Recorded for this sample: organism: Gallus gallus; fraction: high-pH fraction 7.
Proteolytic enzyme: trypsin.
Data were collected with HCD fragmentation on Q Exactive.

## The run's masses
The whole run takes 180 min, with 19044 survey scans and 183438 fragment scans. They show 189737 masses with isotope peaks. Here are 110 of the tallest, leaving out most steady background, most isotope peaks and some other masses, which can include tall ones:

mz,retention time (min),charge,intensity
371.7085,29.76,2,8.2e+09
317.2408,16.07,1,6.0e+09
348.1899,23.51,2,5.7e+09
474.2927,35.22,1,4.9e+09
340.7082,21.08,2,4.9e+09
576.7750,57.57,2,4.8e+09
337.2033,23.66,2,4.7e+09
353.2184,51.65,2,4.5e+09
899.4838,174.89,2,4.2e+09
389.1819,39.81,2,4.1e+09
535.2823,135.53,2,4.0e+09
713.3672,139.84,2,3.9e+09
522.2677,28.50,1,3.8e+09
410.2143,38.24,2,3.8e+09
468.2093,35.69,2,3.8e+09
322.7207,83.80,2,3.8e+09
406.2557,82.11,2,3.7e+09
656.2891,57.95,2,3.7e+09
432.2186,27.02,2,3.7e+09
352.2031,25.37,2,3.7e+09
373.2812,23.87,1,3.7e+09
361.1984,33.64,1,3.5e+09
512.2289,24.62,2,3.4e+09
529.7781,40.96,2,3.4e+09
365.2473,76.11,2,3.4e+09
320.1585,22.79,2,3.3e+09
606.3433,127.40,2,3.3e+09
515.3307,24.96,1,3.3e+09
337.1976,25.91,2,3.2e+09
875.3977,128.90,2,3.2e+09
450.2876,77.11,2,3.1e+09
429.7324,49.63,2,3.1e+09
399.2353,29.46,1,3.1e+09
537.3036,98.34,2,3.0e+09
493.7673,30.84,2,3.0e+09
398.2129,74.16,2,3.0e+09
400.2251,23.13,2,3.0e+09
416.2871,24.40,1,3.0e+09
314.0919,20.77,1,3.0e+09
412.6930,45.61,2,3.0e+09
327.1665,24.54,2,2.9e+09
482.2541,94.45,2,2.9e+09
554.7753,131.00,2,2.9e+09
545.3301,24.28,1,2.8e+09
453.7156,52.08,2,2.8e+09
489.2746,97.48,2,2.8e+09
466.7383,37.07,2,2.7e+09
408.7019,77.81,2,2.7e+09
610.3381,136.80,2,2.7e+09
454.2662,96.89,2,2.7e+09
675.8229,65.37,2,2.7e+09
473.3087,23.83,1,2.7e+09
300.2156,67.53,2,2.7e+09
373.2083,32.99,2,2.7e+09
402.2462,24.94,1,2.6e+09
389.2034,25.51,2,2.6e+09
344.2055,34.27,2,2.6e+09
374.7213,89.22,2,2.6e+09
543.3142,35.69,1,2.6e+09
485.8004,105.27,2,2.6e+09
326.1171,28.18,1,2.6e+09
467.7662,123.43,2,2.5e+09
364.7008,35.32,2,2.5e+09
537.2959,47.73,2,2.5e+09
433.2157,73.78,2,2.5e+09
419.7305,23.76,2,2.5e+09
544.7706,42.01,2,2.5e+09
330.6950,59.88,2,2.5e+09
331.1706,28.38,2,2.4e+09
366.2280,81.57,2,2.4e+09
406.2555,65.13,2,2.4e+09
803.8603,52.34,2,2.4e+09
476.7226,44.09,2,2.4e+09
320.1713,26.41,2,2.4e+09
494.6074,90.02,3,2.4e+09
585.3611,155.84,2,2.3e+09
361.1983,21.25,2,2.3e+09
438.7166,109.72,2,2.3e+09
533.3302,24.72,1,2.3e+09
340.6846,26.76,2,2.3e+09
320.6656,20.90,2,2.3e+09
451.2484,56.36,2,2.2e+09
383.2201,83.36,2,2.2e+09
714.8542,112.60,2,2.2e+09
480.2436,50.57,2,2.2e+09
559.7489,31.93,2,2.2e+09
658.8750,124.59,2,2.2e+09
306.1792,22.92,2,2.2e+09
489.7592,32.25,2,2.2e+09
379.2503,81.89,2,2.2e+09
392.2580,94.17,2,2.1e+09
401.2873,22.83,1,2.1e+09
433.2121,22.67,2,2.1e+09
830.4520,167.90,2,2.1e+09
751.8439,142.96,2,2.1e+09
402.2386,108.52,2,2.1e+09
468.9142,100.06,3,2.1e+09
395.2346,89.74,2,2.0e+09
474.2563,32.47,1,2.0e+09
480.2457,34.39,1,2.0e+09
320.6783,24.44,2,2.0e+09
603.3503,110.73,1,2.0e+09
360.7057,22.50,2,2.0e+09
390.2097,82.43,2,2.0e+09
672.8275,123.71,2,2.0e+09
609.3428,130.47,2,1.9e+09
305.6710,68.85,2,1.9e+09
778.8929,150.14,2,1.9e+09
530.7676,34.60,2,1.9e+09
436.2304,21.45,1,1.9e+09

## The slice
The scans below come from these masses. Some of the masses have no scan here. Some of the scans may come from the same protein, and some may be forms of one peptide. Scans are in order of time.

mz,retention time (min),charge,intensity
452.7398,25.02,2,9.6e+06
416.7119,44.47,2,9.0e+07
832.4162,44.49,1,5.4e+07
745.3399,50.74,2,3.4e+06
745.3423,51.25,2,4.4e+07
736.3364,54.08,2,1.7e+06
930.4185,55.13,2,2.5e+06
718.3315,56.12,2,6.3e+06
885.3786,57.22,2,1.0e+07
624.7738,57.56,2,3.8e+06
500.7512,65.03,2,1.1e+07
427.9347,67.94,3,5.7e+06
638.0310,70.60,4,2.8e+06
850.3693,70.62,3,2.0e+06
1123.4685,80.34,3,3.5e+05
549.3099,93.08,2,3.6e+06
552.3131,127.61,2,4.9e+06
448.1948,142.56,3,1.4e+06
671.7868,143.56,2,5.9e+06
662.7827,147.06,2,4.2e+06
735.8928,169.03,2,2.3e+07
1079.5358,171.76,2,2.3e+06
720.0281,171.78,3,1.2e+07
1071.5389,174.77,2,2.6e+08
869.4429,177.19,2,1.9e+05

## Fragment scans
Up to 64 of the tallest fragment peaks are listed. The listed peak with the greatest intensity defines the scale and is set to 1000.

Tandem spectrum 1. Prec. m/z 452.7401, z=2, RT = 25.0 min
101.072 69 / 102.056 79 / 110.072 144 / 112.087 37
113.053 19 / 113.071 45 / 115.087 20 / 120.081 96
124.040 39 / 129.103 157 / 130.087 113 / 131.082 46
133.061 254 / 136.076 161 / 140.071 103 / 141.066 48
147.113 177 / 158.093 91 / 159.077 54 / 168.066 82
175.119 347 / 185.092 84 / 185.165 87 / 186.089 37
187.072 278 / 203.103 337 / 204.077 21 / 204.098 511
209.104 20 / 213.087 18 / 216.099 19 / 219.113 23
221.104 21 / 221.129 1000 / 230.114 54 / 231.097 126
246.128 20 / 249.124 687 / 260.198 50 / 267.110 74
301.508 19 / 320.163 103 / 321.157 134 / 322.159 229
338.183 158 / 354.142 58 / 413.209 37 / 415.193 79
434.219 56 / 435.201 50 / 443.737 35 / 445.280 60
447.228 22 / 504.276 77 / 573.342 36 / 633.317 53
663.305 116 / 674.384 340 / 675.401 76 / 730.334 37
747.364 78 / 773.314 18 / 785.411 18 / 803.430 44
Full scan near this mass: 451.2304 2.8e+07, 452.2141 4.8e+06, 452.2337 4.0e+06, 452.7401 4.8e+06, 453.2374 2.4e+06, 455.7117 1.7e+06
Ranking: {"TETQNALK": 0.99}
Annotation:
674.384 → y6
203.103 → a2
147.113 → y1
129.103 → y1-H2O
231.097 → b2
130.087 → y1-NH3
102.056 → Imm-E
101.072 → Imm-Q
445.280 → y4
260.198 → y2
803.430 → y7
573.342 → y5
443.737 → precursor-H2O 2+
785.411 → y7-H2O
213.087 → b2-H2O

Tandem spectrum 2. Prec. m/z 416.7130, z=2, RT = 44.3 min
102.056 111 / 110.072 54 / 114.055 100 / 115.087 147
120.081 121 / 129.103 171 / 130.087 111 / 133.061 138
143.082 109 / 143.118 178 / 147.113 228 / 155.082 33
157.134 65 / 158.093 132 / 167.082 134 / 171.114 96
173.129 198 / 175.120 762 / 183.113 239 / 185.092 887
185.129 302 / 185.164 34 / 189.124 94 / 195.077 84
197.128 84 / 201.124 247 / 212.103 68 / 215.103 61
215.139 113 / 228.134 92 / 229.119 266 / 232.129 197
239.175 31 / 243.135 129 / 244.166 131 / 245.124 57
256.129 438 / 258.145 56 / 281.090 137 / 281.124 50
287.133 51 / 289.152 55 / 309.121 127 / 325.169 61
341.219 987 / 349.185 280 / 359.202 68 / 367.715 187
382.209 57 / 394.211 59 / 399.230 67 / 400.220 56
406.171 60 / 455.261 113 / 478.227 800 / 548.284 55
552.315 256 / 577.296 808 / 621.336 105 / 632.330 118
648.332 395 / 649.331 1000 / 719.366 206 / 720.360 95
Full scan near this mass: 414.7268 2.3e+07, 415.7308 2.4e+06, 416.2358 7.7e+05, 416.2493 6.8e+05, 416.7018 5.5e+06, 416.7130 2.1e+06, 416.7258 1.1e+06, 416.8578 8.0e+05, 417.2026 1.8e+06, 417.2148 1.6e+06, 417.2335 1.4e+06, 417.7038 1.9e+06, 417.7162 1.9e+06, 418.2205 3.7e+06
Ranking: {"[+42.0106]-AAAVESSR": 0.99}
Annotation:
185.092 → b2
577.296 → y5
478.227 → y4
175.120 → y1
256.129 → b3
648.332 → y6
349.185 → y3
229.119 → internal VE
201.124 → internal VE-CO
719.366 → y7
143.118 → internal AV-CO
115.087 → internal AA-CO
167.082 → b2-H2O
158.093 → y1-NH3
102.056 → Imm-E
143.082 → internal AA
114.055 → b1
171.114 → internal AV
228.134 → a3
245.124 → y2-NH3
289.152 → y5 2+

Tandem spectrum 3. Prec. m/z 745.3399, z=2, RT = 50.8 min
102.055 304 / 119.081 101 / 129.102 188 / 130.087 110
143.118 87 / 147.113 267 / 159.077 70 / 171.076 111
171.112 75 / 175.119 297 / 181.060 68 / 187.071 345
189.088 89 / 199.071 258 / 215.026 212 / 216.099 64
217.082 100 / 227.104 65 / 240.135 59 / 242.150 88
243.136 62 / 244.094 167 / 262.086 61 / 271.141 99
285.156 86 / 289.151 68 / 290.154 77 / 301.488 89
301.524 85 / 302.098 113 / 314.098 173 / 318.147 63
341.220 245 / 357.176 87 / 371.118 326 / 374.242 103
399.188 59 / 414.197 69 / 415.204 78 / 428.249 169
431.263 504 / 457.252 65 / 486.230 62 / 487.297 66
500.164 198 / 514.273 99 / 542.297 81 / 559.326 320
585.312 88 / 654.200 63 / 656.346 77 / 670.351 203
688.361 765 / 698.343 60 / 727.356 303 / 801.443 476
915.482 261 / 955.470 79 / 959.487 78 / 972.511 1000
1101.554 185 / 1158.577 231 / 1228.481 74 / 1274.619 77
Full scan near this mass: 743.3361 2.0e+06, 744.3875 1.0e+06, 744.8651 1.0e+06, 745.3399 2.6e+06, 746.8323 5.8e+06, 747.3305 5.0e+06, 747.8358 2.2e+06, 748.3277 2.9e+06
Ranking: {"ESDGEGNIEQGGGLK": 0.99}
Annotation:
972.511 → y10
688.361 → y7
431.263 → y5
801.443 → y8
187.071 → internal GE
371.118 → b4-H2O
559.326 → y6
102.055 → a1
147.113 → y1
915.482 → y9
199.071 → b2-H2O
1158.577 → y12
670.351 → y7-H2O
500.164 → b5-H2O
129.102 → y1-H2O
1101.554 → y11
314.098 → b3-H2O
244.094 → internal GEG
302.098 → internal DGE
130.087 → y1-NH3
374.242 → y4
217.082 → b2
189.088 → a2
357.176 → internal NIE
143.118 → internal GL-CO
285.156 → internal GNI
542.297 → y6-NH3
171.112 → internal GL
159.077 → internal GE-CO
414.197 → internal EGNI
243.136 → internal IE

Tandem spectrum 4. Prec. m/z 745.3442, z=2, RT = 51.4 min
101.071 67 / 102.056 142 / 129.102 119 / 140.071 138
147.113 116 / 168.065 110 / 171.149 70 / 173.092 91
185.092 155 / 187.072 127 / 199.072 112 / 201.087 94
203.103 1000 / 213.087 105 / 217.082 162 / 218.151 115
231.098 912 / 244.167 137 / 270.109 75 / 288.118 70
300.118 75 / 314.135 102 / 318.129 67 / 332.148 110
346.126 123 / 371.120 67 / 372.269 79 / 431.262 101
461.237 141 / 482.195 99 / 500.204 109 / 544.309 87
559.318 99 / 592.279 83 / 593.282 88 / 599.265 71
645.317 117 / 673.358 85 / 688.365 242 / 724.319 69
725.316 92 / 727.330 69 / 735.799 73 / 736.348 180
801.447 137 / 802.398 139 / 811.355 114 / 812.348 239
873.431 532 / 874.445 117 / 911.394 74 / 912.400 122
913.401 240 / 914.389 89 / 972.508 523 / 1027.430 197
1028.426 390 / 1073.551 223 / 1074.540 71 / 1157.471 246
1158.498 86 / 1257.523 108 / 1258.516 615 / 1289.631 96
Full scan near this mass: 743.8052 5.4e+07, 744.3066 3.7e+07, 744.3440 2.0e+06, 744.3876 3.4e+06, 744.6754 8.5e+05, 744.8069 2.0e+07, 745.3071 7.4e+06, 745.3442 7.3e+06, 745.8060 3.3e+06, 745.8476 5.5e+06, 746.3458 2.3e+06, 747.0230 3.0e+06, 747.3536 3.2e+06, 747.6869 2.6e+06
The same precursor as scan 3. Recurring here: that scan's b2, y1, y5, y6, y7, y8 and y10.
Ranking: {"ESDGEGNIEQGGGLK": 0.99}
Annotation:
972.508 → y10
688.365 → y7
217.082 → b2
102.056 → a1
801.447 → y8
129.102 → y1-H2O
147.113 → y1
199.072 → b2-H2O
431.262 → y5
559.318 → y6
101.071 → Imm-Q
371.120 → b4-H2O
Likely also present: TETEDTSMMNEAK/2 at m/z 743.81, with y2 218.151, b2 231.098, b3 332.148, y4 461.237, y5 592.279, y8 911.394

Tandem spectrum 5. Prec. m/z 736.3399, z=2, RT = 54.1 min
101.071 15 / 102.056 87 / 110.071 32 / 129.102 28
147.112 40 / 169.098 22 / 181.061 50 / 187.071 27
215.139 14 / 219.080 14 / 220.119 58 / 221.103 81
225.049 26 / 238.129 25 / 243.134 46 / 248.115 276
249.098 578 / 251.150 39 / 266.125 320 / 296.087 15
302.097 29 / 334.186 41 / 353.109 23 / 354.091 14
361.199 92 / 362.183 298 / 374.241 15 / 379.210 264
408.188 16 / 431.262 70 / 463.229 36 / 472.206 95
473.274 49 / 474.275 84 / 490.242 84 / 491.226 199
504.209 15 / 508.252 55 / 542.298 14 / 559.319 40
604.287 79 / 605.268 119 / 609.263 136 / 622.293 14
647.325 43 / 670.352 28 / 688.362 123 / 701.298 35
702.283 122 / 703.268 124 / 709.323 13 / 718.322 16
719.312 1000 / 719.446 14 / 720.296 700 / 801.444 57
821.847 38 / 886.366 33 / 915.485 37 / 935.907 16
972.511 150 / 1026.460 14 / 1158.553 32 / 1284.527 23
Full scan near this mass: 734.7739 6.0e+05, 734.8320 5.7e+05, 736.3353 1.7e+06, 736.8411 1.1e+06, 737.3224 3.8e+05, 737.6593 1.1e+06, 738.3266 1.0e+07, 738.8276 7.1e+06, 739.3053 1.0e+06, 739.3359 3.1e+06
Ranking: {"ES[-18.0106]DGEGNIEQGGGLK": 0.20, "E[-18.0106]SDGEGNIEQGGGLK": 0.15}
Positional isomers that this scan does not fully resolve.
Annotation under the best match:
972.511 → y10
688.362 → y7
102.056 → a1
431.262 → y5
801.444 → y8
181.061 → b2-H2O
147.112 → y1
559.319 → y6
915.485 → y9
129.102 → y1-H2O
670.352 → y7-H2O
353.109 → b4-H2O
296.087 → b3-H2O
101.071 → Imm-Q
374.241 → y4
542.298 → y6-NH3

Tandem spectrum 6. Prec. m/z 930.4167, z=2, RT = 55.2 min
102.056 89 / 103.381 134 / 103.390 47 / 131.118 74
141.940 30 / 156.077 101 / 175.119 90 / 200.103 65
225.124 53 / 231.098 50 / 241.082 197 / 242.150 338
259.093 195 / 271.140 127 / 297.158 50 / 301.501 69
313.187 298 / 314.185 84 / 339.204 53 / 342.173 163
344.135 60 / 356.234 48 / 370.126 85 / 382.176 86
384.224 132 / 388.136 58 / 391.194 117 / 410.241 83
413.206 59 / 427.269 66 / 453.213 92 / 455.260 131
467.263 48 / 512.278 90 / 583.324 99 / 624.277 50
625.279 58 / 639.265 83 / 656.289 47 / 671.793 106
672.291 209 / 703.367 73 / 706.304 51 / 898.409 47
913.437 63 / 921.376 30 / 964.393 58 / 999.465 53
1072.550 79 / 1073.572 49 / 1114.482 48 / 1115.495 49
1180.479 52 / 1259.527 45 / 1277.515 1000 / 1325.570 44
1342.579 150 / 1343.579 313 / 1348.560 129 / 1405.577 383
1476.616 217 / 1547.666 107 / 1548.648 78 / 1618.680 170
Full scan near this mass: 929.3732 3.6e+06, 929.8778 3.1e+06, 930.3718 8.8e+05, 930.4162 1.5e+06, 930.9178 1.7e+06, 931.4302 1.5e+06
Ranking: {"LQAAAGAPSEEEAEDSER": 0.99}
Annotation:
1277.515 → y11
1405.577 → y13
242.150 → b2
313.187 → b3
1476.616 → y14
241.082 → internal EE-H2O
259.093 → internal EE
1618.680 → y16
384.224 → b4
455.260 → b5
1348.560 → y12
271.140 → internal QAA
391.194 → y3
1547.666 → y15
583.324 → b7
512.278 → b6
175.119 → y1
102.056 → Imm-E
370.126 → internal EEE-H2O
639.265 → y11 2+
427.269 → a5
200.103 → internal QA
964.393 → y8
388.136 → internal EEE
225.124 → b2-NH3
1180.479 → y10
706.304 → y6
297.158 → internal AGAP
231.098 → internal EE-CO
1259.527 → y11-H2O

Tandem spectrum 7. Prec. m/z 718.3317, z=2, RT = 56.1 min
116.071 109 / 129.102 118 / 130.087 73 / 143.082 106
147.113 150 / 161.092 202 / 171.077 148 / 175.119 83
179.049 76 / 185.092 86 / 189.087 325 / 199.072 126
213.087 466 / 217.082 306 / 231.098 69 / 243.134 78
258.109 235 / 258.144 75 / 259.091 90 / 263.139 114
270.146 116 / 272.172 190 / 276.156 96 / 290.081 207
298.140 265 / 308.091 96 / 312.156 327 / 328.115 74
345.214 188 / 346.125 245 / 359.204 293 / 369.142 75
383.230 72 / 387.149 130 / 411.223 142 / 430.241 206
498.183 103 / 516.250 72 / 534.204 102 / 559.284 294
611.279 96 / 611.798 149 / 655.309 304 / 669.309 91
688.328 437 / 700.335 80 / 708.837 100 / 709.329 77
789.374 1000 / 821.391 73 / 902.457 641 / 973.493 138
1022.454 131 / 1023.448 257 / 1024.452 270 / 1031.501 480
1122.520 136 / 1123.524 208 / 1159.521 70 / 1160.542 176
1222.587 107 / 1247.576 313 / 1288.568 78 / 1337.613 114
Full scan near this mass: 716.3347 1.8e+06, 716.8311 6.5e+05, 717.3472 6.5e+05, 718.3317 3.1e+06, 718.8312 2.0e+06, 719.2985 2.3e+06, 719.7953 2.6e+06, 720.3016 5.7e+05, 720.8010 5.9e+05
Ranking: {"STSEELTEEASPR": 0.99}
Annotation:
789.374 → y7
902.457 → y8
1031.501 → y9
213.087 → internal TE-H2O
688.328 → y6
189.087 → b2
1247.576 → y11
217.082 → internal SE
559.284 → y5
359.204 → y3
346.125 → internal SEE
258.109 → b3-H2O
430.241 → y4
161.092 → a2
272.172 → y2
1160.542 → y10
171.077 → b2-H2O
387.149 → b4-H2O
199.072 → internal SE-H2O
534.204 → b5
259.091 → internal EE
185.092 → internal SP
175.119 → y1
243.134 → internal EL
709.329 → precursor-H2O 2+
328.115 → internal SEE-H2O
516.250 → y9 2+
231.098 → internal TE

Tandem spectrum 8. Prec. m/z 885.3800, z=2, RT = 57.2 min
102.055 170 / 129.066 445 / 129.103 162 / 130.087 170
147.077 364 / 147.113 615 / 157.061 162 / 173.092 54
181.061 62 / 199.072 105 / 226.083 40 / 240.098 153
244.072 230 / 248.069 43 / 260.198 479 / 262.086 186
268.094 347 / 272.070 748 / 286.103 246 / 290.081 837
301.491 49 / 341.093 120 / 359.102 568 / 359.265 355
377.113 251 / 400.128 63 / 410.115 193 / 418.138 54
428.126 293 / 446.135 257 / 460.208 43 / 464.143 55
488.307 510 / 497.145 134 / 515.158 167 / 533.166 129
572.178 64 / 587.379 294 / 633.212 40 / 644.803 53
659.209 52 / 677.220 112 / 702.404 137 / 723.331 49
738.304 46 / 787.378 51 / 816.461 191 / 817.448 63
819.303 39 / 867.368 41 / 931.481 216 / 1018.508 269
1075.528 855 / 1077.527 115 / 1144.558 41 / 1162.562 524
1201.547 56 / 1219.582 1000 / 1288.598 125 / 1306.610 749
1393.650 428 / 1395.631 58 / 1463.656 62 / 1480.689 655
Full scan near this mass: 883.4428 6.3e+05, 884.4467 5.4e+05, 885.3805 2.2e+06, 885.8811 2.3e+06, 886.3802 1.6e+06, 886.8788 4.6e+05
Ranking: {"EC[+57.0215]SSSGSGSDNDVEVIK": 0.99}
Annotation:
1219.582 → y12
1075.528 → y10
290.081 → b2
1306.610 → y13
272.070 → b2-H2O
1480.689 → y15
147.113 → y1
359.102 → b3-H2O
1162.562 → y11
488.307 → y4
260.198 → y2
1393.650 → y14
359.265 → y3
587.379 → y5
1018.508 → y9
446.135 → b4-H2O
377.113 → b3
931.481 → y8
262.086 → a2
102.055 → a1
130.087 → y1-NH3
129.103 → y1-H2O
702.404 → y6
533.166 → b5-H2O
1288.598 → y13-H2O
677.220 → b7-H2O
1463.656 → y15-NH3
464.143 → b4
644.803 → y13-H2O 2+
248.069 → internal C[+57.0215]S
1144.558 → y11-H2O

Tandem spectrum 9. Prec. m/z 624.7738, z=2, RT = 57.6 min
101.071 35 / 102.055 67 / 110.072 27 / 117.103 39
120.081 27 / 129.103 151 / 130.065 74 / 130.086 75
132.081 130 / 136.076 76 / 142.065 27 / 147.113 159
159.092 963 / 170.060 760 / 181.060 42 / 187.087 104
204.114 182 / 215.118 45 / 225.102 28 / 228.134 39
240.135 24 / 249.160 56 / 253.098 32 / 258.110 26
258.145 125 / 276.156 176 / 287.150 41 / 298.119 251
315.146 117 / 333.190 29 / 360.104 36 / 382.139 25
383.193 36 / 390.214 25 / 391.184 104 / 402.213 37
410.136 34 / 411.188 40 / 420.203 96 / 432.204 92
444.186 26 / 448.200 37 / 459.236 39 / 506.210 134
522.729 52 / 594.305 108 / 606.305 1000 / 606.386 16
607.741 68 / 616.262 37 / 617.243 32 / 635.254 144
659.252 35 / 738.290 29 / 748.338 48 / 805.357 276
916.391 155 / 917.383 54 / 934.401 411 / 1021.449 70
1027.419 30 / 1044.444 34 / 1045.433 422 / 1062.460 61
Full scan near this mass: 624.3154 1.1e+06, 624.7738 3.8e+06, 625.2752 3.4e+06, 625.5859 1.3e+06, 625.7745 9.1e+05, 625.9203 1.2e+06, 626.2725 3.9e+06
Ranking: {"WQEGLEDDEK": 0.99}
Annotation:
159.092 → Imm-W
1045.433 → y9-NH3
934.401 → y8
805.357 → y7
298.119 → b2-NH3
276.156 → y2
147.113 → y1
916.391 → y8-H2O
129.103 → y1-H2O
635.254 → y5
506.210 → y4
258.145 → y2-H2O
315.146 → b2
391.184 → y3
130.086 → y1-NH3
102.055 → Imm-E
1062.460 → y9
917.383 → y8-NH3
522.729 → y9-H2O 2+
748.338 → y6
287.150 → a2
616.262 → precursor-NH3 2+
360.104 → internal EDD
101.071 → Imm-Q
1044.444 → y9-H2O
617.243 → y5-H2O
258.110 → internal QE
444.186 → b3

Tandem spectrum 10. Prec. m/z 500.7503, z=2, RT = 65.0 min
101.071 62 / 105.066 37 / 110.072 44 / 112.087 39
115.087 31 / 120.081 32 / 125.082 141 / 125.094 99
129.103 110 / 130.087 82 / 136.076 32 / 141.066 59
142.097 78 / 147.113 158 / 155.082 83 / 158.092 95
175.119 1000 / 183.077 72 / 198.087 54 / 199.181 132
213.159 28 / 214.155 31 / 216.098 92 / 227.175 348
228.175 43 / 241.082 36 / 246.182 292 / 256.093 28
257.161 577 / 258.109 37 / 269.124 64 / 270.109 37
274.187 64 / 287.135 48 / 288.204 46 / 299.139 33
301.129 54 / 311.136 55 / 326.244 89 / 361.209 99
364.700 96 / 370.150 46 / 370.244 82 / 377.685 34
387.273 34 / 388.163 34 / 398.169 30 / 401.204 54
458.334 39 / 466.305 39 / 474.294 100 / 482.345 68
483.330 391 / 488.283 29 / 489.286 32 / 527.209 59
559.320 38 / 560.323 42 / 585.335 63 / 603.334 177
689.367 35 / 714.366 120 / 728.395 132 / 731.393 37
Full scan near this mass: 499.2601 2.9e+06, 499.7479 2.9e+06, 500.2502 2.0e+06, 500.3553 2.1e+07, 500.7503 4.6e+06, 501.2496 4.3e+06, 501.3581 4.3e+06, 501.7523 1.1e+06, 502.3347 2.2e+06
Ranking: {"[-17.0265]-QASQELDVK": 0.99}
Annotation:
246.182 → y2
603.334 → y5
147.113 → y1
714.366 → y6-NH3
129.103 → y1-H2O
474.294 → y4
361.209 → y3
155.082 → a2
130.087 → y1-NH3
183.077 → b2
269.124 → internal ASQ-H2O
101.071 → Imm-Q
527.209 → b5
401.204 → y7-NH3 2+
287.135 → internal ASQ
731.393 → y6
270.109 → b3
398.169 → b4

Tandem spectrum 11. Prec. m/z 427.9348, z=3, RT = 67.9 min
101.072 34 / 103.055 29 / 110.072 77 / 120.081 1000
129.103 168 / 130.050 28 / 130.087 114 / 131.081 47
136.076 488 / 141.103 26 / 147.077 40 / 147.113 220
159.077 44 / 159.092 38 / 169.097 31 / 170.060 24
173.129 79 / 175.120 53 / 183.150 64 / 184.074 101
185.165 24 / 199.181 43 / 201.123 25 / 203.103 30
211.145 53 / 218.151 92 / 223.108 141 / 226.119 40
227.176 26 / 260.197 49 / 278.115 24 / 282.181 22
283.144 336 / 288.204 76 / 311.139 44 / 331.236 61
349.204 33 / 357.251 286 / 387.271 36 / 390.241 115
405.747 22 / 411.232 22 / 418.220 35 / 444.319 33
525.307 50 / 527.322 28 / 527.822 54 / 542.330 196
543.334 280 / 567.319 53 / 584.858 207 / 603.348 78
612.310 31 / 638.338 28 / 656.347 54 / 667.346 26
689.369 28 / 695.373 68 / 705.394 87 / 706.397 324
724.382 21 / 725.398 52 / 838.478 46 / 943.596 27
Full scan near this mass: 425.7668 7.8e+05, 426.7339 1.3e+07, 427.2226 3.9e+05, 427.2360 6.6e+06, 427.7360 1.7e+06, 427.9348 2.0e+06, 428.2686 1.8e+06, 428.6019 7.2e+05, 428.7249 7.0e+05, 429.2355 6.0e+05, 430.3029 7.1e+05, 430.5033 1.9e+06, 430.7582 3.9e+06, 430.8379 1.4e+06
Ranking: {"IPQNK[+57.0215]SIILAK": 0.70}
Annotation:
147.113 → y1
584.858 → y10 2+
129.103 → y1-H2O
390.241 → y10 3+
130.087 → y1-NH3
218.151 → y2
183.150 → a2
331.236 → y3
527.822 → y9-NH3 2+
211.145 → b2
725.398 → b6
838.478 → b7
101.072 → Imm-Q
444.319 → y4
527.322 → y9-H2O 2+
943.596 → y8
201.123 → y2-NH3
411.232 → b7-NH3 2+

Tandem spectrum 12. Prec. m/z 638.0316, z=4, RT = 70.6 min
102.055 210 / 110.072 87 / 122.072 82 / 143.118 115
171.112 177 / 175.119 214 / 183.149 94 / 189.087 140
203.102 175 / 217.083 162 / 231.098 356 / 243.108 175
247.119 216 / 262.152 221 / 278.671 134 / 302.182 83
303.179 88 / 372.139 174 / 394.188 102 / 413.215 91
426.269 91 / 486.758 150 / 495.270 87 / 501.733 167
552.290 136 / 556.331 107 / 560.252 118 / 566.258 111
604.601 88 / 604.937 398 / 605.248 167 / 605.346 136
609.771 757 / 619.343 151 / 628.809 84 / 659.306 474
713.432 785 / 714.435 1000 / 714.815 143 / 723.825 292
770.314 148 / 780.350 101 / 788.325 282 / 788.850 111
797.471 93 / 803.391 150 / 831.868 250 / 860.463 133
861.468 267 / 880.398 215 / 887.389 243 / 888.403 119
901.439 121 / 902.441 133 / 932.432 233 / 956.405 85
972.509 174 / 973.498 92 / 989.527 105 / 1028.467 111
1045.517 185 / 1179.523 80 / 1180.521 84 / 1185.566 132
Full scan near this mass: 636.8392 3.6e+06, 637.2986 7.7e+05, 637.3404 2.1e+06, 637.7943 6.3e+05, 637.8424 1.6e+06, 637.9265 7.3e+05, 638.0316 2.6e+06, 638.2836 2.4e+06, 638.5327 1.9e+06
Ranking: {"SEFHESAVSEEVSESEDDQRPR": 0.90}
Annotation:
609.771 → y10 2+
659.306 → y11 2+
723.825 → y12 2+
788.325 → b7
831.868 → y14 2+
887.389 → b8
175.119 → y1
102.055 → Imm-E
501.733 → y8 2+
217.083 → b2
770.314 → b7-H2O
714.815 → y12-H2O 2+
189.087 → a2
278.671 → y4 2+
566.258 → y9 2+
556.331 → y4
110.072 → Imm-H
956.405 → b9-H2O

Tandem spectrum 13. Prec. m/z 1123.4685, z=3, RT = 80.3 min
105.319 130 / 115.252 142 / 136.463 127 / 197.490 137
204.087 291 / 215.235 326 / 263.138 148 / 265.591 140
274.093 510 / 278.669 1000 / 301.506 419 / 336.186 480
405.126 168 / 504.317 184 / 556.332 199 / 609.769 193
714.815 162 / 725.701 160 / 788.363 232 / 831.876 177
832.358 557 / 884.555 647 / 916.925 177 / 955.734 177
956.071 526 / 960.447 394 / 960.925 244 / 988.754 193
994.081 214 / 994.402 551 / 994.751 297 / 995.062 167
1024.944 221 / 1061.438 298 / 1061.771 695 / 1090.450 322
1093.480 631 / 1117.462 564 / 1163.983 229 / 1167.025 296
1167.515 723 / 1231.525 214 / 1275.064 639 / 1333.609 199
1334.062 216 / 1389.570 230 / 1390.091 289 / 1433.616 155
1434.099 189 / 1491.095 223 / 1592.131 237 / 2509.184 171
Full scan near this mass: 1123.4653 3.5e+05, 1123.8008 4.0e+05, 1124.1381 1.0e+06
Compared with scan 12, this peptide measures about 819.29 Da heavier. Recurring here: that scan's y4, y4 2+, y10 2+ and y14 2+.
Ranking: {"VSSDDSNDSEFHESAVSEEVSESEDDQRPR": 0.90}
Annotation:
278.669 → y4 2+
1061.771 → y28 3+ isotope
1275.064 → y22 2+
1093.480 → y19 2+
1117.462 → precursor-H2O 3+
336.186 → y5 2+
960.447 → y17 2+
1090.450 → y29 3+
1061.438 → y28 3+
1167.025 → y20 2+
788.363 → y13 2+
1389.570 → y24 2+
1024.944 → y18 2+
1231.525 → y21 2+
556.332 → y4
609.769 → y10 2+
916.925 → y16 2+
831.876 → y14 2+
405.126 → internal SSDD
714.815 → y12-H2O 2+

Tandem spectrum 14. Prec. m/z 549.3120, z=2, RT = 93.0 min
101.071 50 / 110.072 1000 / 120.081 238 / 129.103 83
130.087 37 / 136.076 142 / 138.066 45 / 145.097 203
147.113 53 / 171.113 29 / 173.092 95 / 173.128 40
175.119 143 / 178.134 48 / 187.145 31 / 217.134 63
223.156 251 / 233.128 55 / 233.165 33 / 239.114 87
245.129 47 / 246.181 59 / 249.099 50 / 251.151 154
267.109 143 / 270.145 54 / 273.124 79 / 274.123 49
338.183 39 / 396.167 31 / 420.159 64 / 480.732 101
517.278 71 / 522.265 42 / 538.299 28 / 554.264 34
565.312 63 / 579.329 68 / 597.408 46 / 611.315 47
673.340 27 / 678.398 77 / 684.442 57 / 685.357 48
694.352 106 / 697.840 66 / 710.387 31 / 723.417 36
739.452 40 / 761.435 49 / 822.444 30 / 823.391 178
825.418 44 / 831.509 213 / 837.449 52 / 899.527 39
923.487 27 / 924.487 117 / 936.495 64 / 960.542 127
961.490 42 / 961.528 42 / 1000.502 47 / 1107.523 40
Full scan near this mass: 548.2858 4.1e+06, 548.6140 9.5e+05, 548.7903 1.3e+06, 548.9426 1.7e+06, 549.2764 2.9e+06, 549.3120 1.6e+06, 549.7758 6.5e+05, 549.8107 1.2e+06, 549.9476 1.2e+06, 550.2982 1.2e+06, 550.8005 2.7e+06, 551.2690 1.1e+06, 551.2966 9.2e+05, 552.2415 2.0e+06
Ranking: {"HEFSPVILR": 0.85}
Annotation:
110.072 → Imm-H
120.081 → Imm-F
831.509 → y7
175.119 → y1
267.109 → b2
239.114 → a2
684.442 → y6
249.099 → b2-H2O
597.408 → y5
396.167 → b3-H2O

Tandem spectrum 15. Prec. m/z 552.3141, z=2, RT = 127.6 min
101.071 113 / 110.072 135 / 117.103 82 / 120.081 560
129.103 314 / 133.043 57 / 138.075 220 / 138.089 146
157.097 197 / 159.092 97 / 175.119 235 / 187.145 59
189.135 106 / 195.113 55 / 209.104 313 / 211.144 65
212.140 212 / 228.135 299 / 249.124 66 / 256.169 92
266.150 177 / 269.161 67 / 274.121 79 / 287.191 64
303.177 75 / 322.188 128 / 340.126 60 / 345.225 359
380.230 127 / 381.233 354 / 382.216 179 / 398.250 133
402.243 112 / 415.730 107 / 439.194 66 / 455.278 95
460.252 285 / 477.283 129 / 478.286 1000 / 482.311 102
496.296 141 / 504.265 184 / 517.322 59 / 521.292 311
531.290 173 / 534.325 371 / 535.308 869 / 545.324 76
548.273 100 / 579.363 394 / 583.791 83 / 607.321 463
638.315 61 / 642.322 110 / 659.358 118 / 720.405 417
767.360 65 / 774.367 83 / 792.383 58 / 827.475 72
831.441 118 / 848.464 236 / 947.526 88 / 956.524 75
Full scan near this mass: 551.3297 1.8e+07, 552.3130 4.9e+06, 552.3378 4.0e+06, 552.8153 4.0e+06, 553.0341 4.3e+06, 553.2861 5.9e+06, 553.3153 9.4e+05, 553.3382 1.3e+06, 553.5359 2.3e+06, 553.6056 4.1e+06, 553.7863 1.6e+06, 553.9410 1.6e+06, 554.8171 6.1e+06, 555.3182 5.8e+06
Ranking: {"GVVQLFN[+0.9840]AVR": 0.99}
Annotation:
120.081 → Imm-F
607.321 → y5
720.405 → y6
345.225 → y3
129.103 → a2
460.252 → y4
848.464 → y7
175.119 → y1
157.097 → b2
831.441 → y7-NH3
101.071 → Imm-Q
256.169 → b3
947.526 → y8

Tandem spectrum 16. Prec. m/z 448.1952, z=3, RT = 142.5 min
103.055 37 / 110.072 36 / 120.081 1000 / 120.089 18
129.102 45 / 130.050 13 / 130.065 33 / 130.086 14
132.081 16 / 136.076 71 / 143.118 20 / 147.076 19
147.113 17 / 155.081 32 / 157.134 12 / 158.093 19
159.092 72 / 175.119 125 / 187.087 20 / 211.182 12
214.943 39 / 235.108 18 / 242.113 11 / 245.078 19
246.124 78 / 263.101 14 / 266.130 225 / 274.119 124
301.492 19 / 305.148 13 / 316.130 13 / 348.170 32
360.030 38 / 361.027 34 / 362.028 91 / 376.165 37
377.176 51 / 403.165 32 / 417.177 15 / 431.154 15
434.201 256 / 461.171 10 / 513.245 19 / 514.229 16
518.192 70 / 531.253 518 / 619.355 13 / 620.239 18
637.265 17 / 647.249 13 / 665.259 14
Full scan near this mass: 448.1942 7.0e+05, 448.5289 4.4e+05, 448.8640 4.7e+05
Ranking: {"SWEDFFPGSDR": 0.99}
Annotation:
120.081 → Imm-F
531.253 → y5
434.201 → y4
266.130 → y5 2+
175.119 → y1
274.119 → b2
246.124 → a2
159.092 → Imm-W
518.192 → b4
377.176 → y3
155.081 → internal PG
403.165 → b3
245.078 → internal ED
158.093 → y1-NH3
513.245 → y5-H2O
637.265 → a5
514.229 → y5-NH3
417.177 → y4-NH3
431.154 → internal WED
665.259 → b5
316.130 → internal WE
647.249 → b5-H2O
242.113 → internal PGS

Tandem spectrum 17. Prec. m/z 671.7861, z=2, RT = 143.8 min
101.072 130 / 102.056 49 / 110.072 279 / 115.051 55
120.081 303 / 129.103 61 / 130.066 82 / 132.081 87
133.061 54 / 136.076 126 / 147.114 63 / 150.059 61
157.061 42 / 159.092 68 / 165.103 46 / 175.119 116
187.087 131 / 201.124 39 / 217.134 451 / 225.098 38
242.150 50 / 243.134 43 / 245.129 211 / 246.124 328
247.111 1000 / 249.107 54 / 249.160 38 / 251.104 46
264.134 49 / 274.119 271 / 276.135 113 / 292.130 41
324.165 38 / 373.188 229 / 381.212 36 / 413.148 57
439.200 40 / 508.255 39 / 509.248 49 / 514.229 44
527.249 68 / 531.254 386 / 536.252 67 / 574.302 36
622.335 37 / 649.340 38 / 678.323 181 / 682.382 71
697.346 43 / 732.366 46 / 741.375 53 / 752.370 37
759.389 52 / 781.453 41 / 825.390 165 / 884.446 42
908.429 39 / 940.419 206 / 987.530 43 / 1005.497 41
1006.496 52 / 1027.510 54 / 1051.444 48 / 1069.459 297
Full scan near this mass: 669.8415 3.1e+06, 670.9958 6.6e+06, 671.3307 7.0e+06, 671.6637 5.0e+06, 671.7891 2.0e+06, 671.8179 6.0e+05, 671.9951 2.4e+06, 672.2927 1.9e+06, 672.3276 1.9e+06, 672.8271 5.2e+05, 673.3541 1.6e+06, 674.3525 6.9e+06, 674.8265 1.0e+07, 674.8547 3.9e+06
Same neutral mass as scan 16, in a different charge state. The peaks in common include that scan's b2, y1 and y5.
Ranking: {"SWEDFFPGSDR": 0.99}
Annotation:
531.254 → y5
246.124 → a2
120.081 → Imm-F
1069.459 → y9
274.119 → b2
940.419 → y8
678.323 → y6
825.390 → y7
175.119 → y1
159.092 → Imm-W
102.056 → Imm-E
1051.444 → y9-H2O
514.229 → y5-NH3

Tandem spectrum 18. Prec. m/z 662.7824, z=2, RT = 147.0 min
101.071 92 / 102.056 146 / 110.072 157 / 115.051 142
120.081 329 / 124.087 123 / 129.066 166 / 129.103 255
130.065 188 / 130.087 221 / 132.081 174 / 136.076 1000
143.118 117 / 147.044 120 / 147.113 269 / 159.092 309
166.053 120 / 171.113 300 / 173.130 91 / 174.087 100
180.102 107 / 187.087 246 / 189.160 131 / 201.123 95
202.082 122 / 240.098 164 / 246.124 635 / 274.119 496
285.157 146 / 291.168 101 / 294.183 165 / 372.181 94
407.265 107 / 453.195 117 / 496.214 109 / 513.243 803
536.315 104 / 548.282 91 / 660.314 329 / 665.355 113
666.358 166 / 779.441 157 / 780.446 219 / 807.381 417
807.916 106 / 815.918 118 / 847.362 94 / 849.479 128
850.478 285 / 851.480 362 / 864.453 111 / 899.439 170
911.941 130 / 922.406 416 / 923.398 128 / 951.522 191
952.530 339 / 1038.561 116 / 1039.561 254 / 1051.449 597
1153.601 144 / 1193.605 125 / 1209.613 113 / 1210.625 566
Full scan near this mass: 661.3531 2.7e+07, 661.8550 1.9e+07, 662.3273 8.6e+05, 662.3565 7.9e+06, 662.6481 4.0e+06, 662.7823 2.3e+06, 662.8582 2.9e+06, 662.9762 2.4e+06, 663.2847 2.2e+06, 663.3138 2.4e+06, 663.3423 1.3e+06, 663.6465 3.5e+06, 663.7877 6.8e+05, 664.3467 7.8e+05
Relative to scan 17, the neutral mass is about 18.01 Da lighter. Recurring here: scan 17's b2. Moved by the same mass: scan 17's y5 to 513.243, y6 to 660.314, y7 to 807.381, y8 to 922.406, y9 to 1051.449.
Ranking: {"SWEDFFPGSD[-18.0106]R": 0.55, "SWEDFFPGS[-18.0106]DR": 0.30}
Positional isomers that this scan does not fully resolve.
Annotation under the best match:
513.243 → y5
246.124 → a2
1051.449 → y9
274.119 → b2
807.381 → y7
922.406 → y8
660.314 → y6
120.081 → Imm-F
159.092 → Imm-W
102.056 → Imm-E
453.195 → y8-NH3 2+
496.214 → y5-NH3

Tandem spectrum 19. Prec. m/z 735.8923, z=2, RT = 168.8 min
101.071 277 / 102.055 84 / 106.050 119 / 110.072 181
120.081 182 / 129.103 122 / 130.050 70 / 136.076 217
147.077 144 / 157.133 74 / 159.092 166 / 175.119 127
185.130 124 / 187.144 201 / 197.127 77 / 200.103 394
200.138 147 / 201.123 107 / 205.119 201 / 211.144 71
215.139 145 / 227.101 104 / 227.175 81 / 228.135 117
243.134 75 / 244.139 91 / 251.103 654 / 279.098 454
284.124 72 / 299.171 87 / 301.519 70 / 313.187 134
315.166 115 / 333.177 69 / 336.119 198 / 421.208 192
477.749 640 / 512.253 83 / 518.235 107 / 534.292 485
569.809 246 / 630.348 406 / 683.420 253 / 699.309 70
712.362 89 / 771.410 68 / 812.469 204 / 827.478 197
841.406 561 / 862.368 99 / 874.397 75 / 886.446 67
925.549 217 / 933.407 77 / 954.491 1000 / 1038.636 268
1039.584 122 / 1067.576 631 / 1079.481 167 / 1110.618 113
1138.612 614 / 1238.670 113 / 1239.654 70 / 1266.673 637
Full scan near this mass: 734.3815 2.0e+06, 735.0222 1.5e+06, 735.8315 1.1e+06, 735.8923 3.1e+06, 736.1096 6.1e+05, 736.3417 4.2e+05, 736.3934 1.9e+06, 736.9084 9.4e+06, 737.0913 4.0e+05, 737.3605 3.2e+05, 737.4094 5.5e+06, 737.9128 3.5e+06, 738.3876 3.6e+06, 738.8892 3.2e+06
Ranking: {"SRPELEELLAQVS": 0.99}
Annotation:
954.491 → b8
477.749 → b8 2+
1266.673 → b11
1067.576 → b9
1138.612 → b10
841.406 → b7
534.292 → b9 2+
200.103 → internal AQ
101.071 → Imm-Q
569.809 → b10 2+
205.119 → y2
421.208 → b7 2+
200.138 → internal QV-CO
215.139 → internal EL-CO
313.187 → internal LAQ
185.130 → internal LA
1039.584 → a9
106.050 → y1
228.135 → internal QV
315.166 → y3-H2O
1238.670 → a11
1110.618 → a10
227.101 → internal PE
244.139 → b2
712.362 → b6
299.171 → internal AQV
102.055 → Imm-E
227.175 → internal LL
243.134 → internal EL
157.133 → internal LA-CO
333.177 → y3

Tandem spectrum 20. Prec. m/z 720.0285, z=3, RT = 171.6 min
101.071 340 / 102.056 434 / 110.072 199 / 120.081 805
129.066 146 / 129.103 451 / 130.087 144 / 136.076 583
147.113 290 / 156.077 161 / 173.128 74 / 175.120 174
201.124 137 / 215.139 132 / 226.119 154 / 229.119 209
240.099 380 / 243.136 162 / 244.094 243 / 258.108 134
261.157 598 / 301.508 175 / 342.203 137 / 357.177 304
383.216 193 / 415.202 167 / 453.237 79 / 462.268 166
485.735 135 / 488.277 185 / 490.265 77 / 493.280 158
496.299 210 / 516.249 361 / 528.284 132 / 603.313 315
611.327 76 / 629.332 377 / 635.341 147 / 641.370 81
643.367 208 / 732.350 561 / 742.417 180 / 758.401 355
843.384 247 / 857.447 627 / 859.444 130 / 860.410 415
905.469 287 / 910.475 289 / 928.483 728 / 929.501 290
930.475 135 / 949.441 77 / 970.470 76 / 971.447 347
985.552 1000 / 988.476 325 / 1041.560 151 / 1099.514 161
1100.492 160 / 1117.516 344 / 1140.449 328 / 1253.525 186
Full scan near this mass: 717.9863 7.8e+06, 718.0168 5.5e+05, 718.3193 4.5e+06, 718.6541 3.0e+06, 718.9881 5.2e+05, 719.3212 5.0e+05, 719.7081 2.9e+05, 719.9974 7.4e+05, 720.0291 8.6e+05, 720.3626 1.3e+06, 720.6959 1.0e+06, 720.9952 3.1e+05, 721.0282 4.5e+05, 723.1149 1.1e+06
Ranking: {"TPM[+15.9949]GIILDALEQQEDNINK": 0.99}
Annotation:
928.483 → b9
857.447 → b8
261.157 → y2
732.350 → y6
129.103 → y1-H2O
102.056 → Imm-E
860.410 → y7
240.099 → internal EQ-H2O
629.332 → b6
516.249 → b5
971.447 → y8-NH3
1117.516 → y9
101.071 → Imm-Q
988.476 → y8
603.313 → y5
147.113 → y1
910.475 → b9-H2O
843.384 → y7-NH3
229.119 → internal LD
488.277 → y4
742.417 → b7
415.202 → internal PM[+15.9949]GI
243.136 → internal LE
1099.514 → y9-H2O
1100.492 → y9-NH3
1041.560 → b10
130.087 → y1-NH3
342.203 → internal ILD
201.124 → internal LD-CO
485.735 → y8-H2O 2+
258.108 → internal EQ
528.284 → internal PM[+15.9949]GII
215.139 → internal LE-CO
641.370 → internal PM[+15.9949]GIIL
970.470 → y8-H2O
611.327 → b6-H2O

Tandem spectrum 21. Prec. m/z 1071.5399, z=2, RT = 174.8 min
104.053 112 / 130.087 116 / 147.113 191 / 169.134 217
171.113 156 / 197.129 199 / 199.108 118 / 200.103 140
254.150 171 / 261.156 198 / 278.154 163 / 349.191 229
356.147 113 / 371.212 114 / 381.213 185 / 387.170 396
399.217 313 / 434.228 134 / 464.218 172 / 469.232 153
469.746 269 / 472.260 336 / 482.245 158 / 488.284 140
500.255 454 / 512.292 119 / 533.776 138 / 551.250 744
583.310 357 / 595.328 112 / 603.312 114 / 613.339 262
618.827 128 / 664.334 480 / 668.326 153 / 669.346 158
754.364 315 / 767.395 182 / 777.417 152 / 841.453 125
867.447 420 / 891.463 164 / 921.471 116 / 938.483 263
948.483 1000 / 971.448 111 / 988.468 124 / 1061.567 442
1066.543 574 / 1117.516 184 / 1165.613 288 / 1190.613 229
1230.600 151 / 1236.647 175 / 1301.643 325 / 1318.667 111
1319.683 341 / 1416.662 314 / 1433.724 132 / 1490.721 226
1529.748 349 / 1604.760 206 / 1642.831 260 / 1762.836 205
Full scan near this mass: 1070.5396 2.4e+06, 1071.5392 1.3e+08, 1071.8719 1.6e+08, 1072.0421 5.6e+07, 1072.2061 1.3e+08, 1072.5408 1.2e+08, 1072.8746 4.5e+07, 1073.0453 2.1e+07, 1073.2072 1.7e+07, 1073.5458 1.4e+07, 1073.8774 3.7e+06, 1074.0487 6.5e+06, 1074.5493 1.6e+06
Against scan 20, this peptide measures about 16.00 Da lighter. The peaks in common include that scan's y1, y2, y4, y5, y8 and y9. Shifted by that mass: scan 20's b5 to 500.255, b6 to 613.339, b8 to 841.453.
Ranking: {"TPMGIILDALEQQEDNINK": 0.99}
Annotation:
500.255 → b5
387.170 → b4
1529.748 → y13
472.260 → a5
1301.643 → y11
1416.662 → y12
613.339 → b6
1642.831 → y14
261.156 → y2
147.113 → y1
1117.516 → y9
482.245 → b5-H2O
171.113 → a2
1230.600 → y10
488.284 → y4
841.453 → b8
988.468 → y8
512.292 → internal PMGII
199.108 → b2
130.087 → y1-NH3
603.312 → y5
104.053 → Imm-M
595.328 → b6-H2O
971.448 → y8-NH3

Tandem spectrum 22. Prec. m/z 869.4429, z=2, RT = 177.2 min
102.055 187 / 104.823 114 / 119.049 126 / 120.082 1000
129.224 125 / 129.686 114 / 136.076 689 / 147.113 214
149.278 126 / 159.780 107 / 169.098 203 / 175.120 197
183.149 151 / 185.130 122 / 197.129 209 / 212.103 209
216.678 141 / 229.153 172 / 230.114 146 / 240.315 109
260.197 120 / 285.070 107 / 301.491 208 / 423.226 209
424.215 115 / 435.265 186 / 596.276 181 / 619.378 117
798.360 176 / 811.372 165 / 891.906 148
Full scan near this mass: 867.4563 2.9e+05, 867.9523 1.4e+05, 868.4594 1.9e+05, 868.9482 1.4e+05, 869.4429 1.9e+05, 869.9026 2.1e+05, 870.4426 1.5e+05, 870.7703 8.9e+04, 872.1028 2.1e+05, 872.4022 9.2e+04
Ranking: unassigned

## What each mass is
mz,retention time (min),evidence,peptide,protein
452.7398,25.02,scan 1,TETQNALK,DNA helicase (V9GW36)
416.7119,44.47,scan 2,[+42.0106]-AAAVESSR,RRP15
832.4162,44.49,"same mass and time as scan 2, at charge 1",[+42.0106]-AAAVESSR,RRP15
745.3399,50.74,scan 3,ESDGEGNIEQGGGLK,RRP15
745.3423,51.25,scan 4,ESDGEGNIEQGGGLK,RRP15
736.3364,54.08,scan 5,ES[-18.0106]DGEGNIEQGGGLK (only a guess),"RRP15, if the peptide is right"
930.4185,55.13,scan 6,LQAAAGAPSEEEAEDSER,CCDC71L
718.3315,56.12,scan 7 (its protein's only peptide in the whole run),STSEELTEEASPR,R-LIM (rests on one peptide)
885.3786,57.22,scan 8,EC[+57.0215]SSSGSGSDNDVEVIK,DNA helicase (V9GW36)
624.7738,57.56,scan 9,WQEGLEDDEK,DNA helicase (V9GW36)
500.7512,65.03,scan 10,[-17.0265]-QASQELDVK,DNA helicase (V9GW36)
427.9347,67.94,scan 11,IPQNK[+57.0215]SIILAK (uncertain),"RRP15, if the peptide is right"
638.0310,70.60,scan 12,SEFHESAVSEEVSESEDDQRPR,DNA helicase (V9GW36)
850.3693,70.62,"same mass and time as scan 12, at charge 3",SEFHESAVSEEVSESEDDQRPR,DNA helicase (V9GW36)
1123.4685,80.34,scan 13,VSSDDSNDSEFHESAVSEEVSESEDDQRPR,DNA helicase (V9GW36)
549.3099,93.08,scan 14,HEFSPVILR,CCDC71L
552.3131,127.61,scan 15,GVVQLFN[+0.9840]AVR,RRP15
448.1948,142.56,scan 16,SWEDFFPGSDR,ARL6IP5
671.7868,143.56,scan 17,SWEDFFPGSDR,ARL6IP5
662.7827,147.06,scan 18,SWEDFFPGSD[-18.0106]R (site uncertain),ARL6IP5
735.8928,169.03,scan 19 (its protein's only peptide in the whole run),SRPELEELLAQVS,MRPL48 (rests on one peptide)
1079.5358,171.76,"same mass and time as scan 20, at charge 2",TPM[+15.9949]GIILDALEQQEDNINK,ARL6IP5
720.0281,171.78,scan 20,TPM[+15.9949]GIILDALEQQEDNINK,ARL6IP5
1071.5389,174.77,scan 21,TPMGIILDALEQQEDNINK,ARL6IP5
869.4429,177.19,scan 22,unknown,-

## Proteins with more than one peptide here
- Scans 1, 8, 9, 10, 12 and 13: 6 peptides of DNA helicase (V9GW36). These scans cover residues 1320-1349, 1419-1426, 1569-1578, 1869-1885 and 2305-2313 of its 2420 residues.
- Scans 2, 3, 4 and 15: 3 peptides of RRP15-like protein (RRP15, A0A8V0YN72). These scans cover residues 2-9, 146-155 and 242-256 of its 262 residues. Scans 5 and 11 may belong here too.
- Scans 6 and 14: 2 peptides of Coiled-coil domain containing 71 like (CCDC71L, A0A8V0Y0Z1). These scans cover residues 99-107 and 188-205 of its 281 residues.
- Scans 16, 17, 18, 20 and 21: 2 peptides of PRA1 family protein 3 (ARL6IP5, Q5F433). These scans cover residues 10-20 and 160-178 of its 188 residues.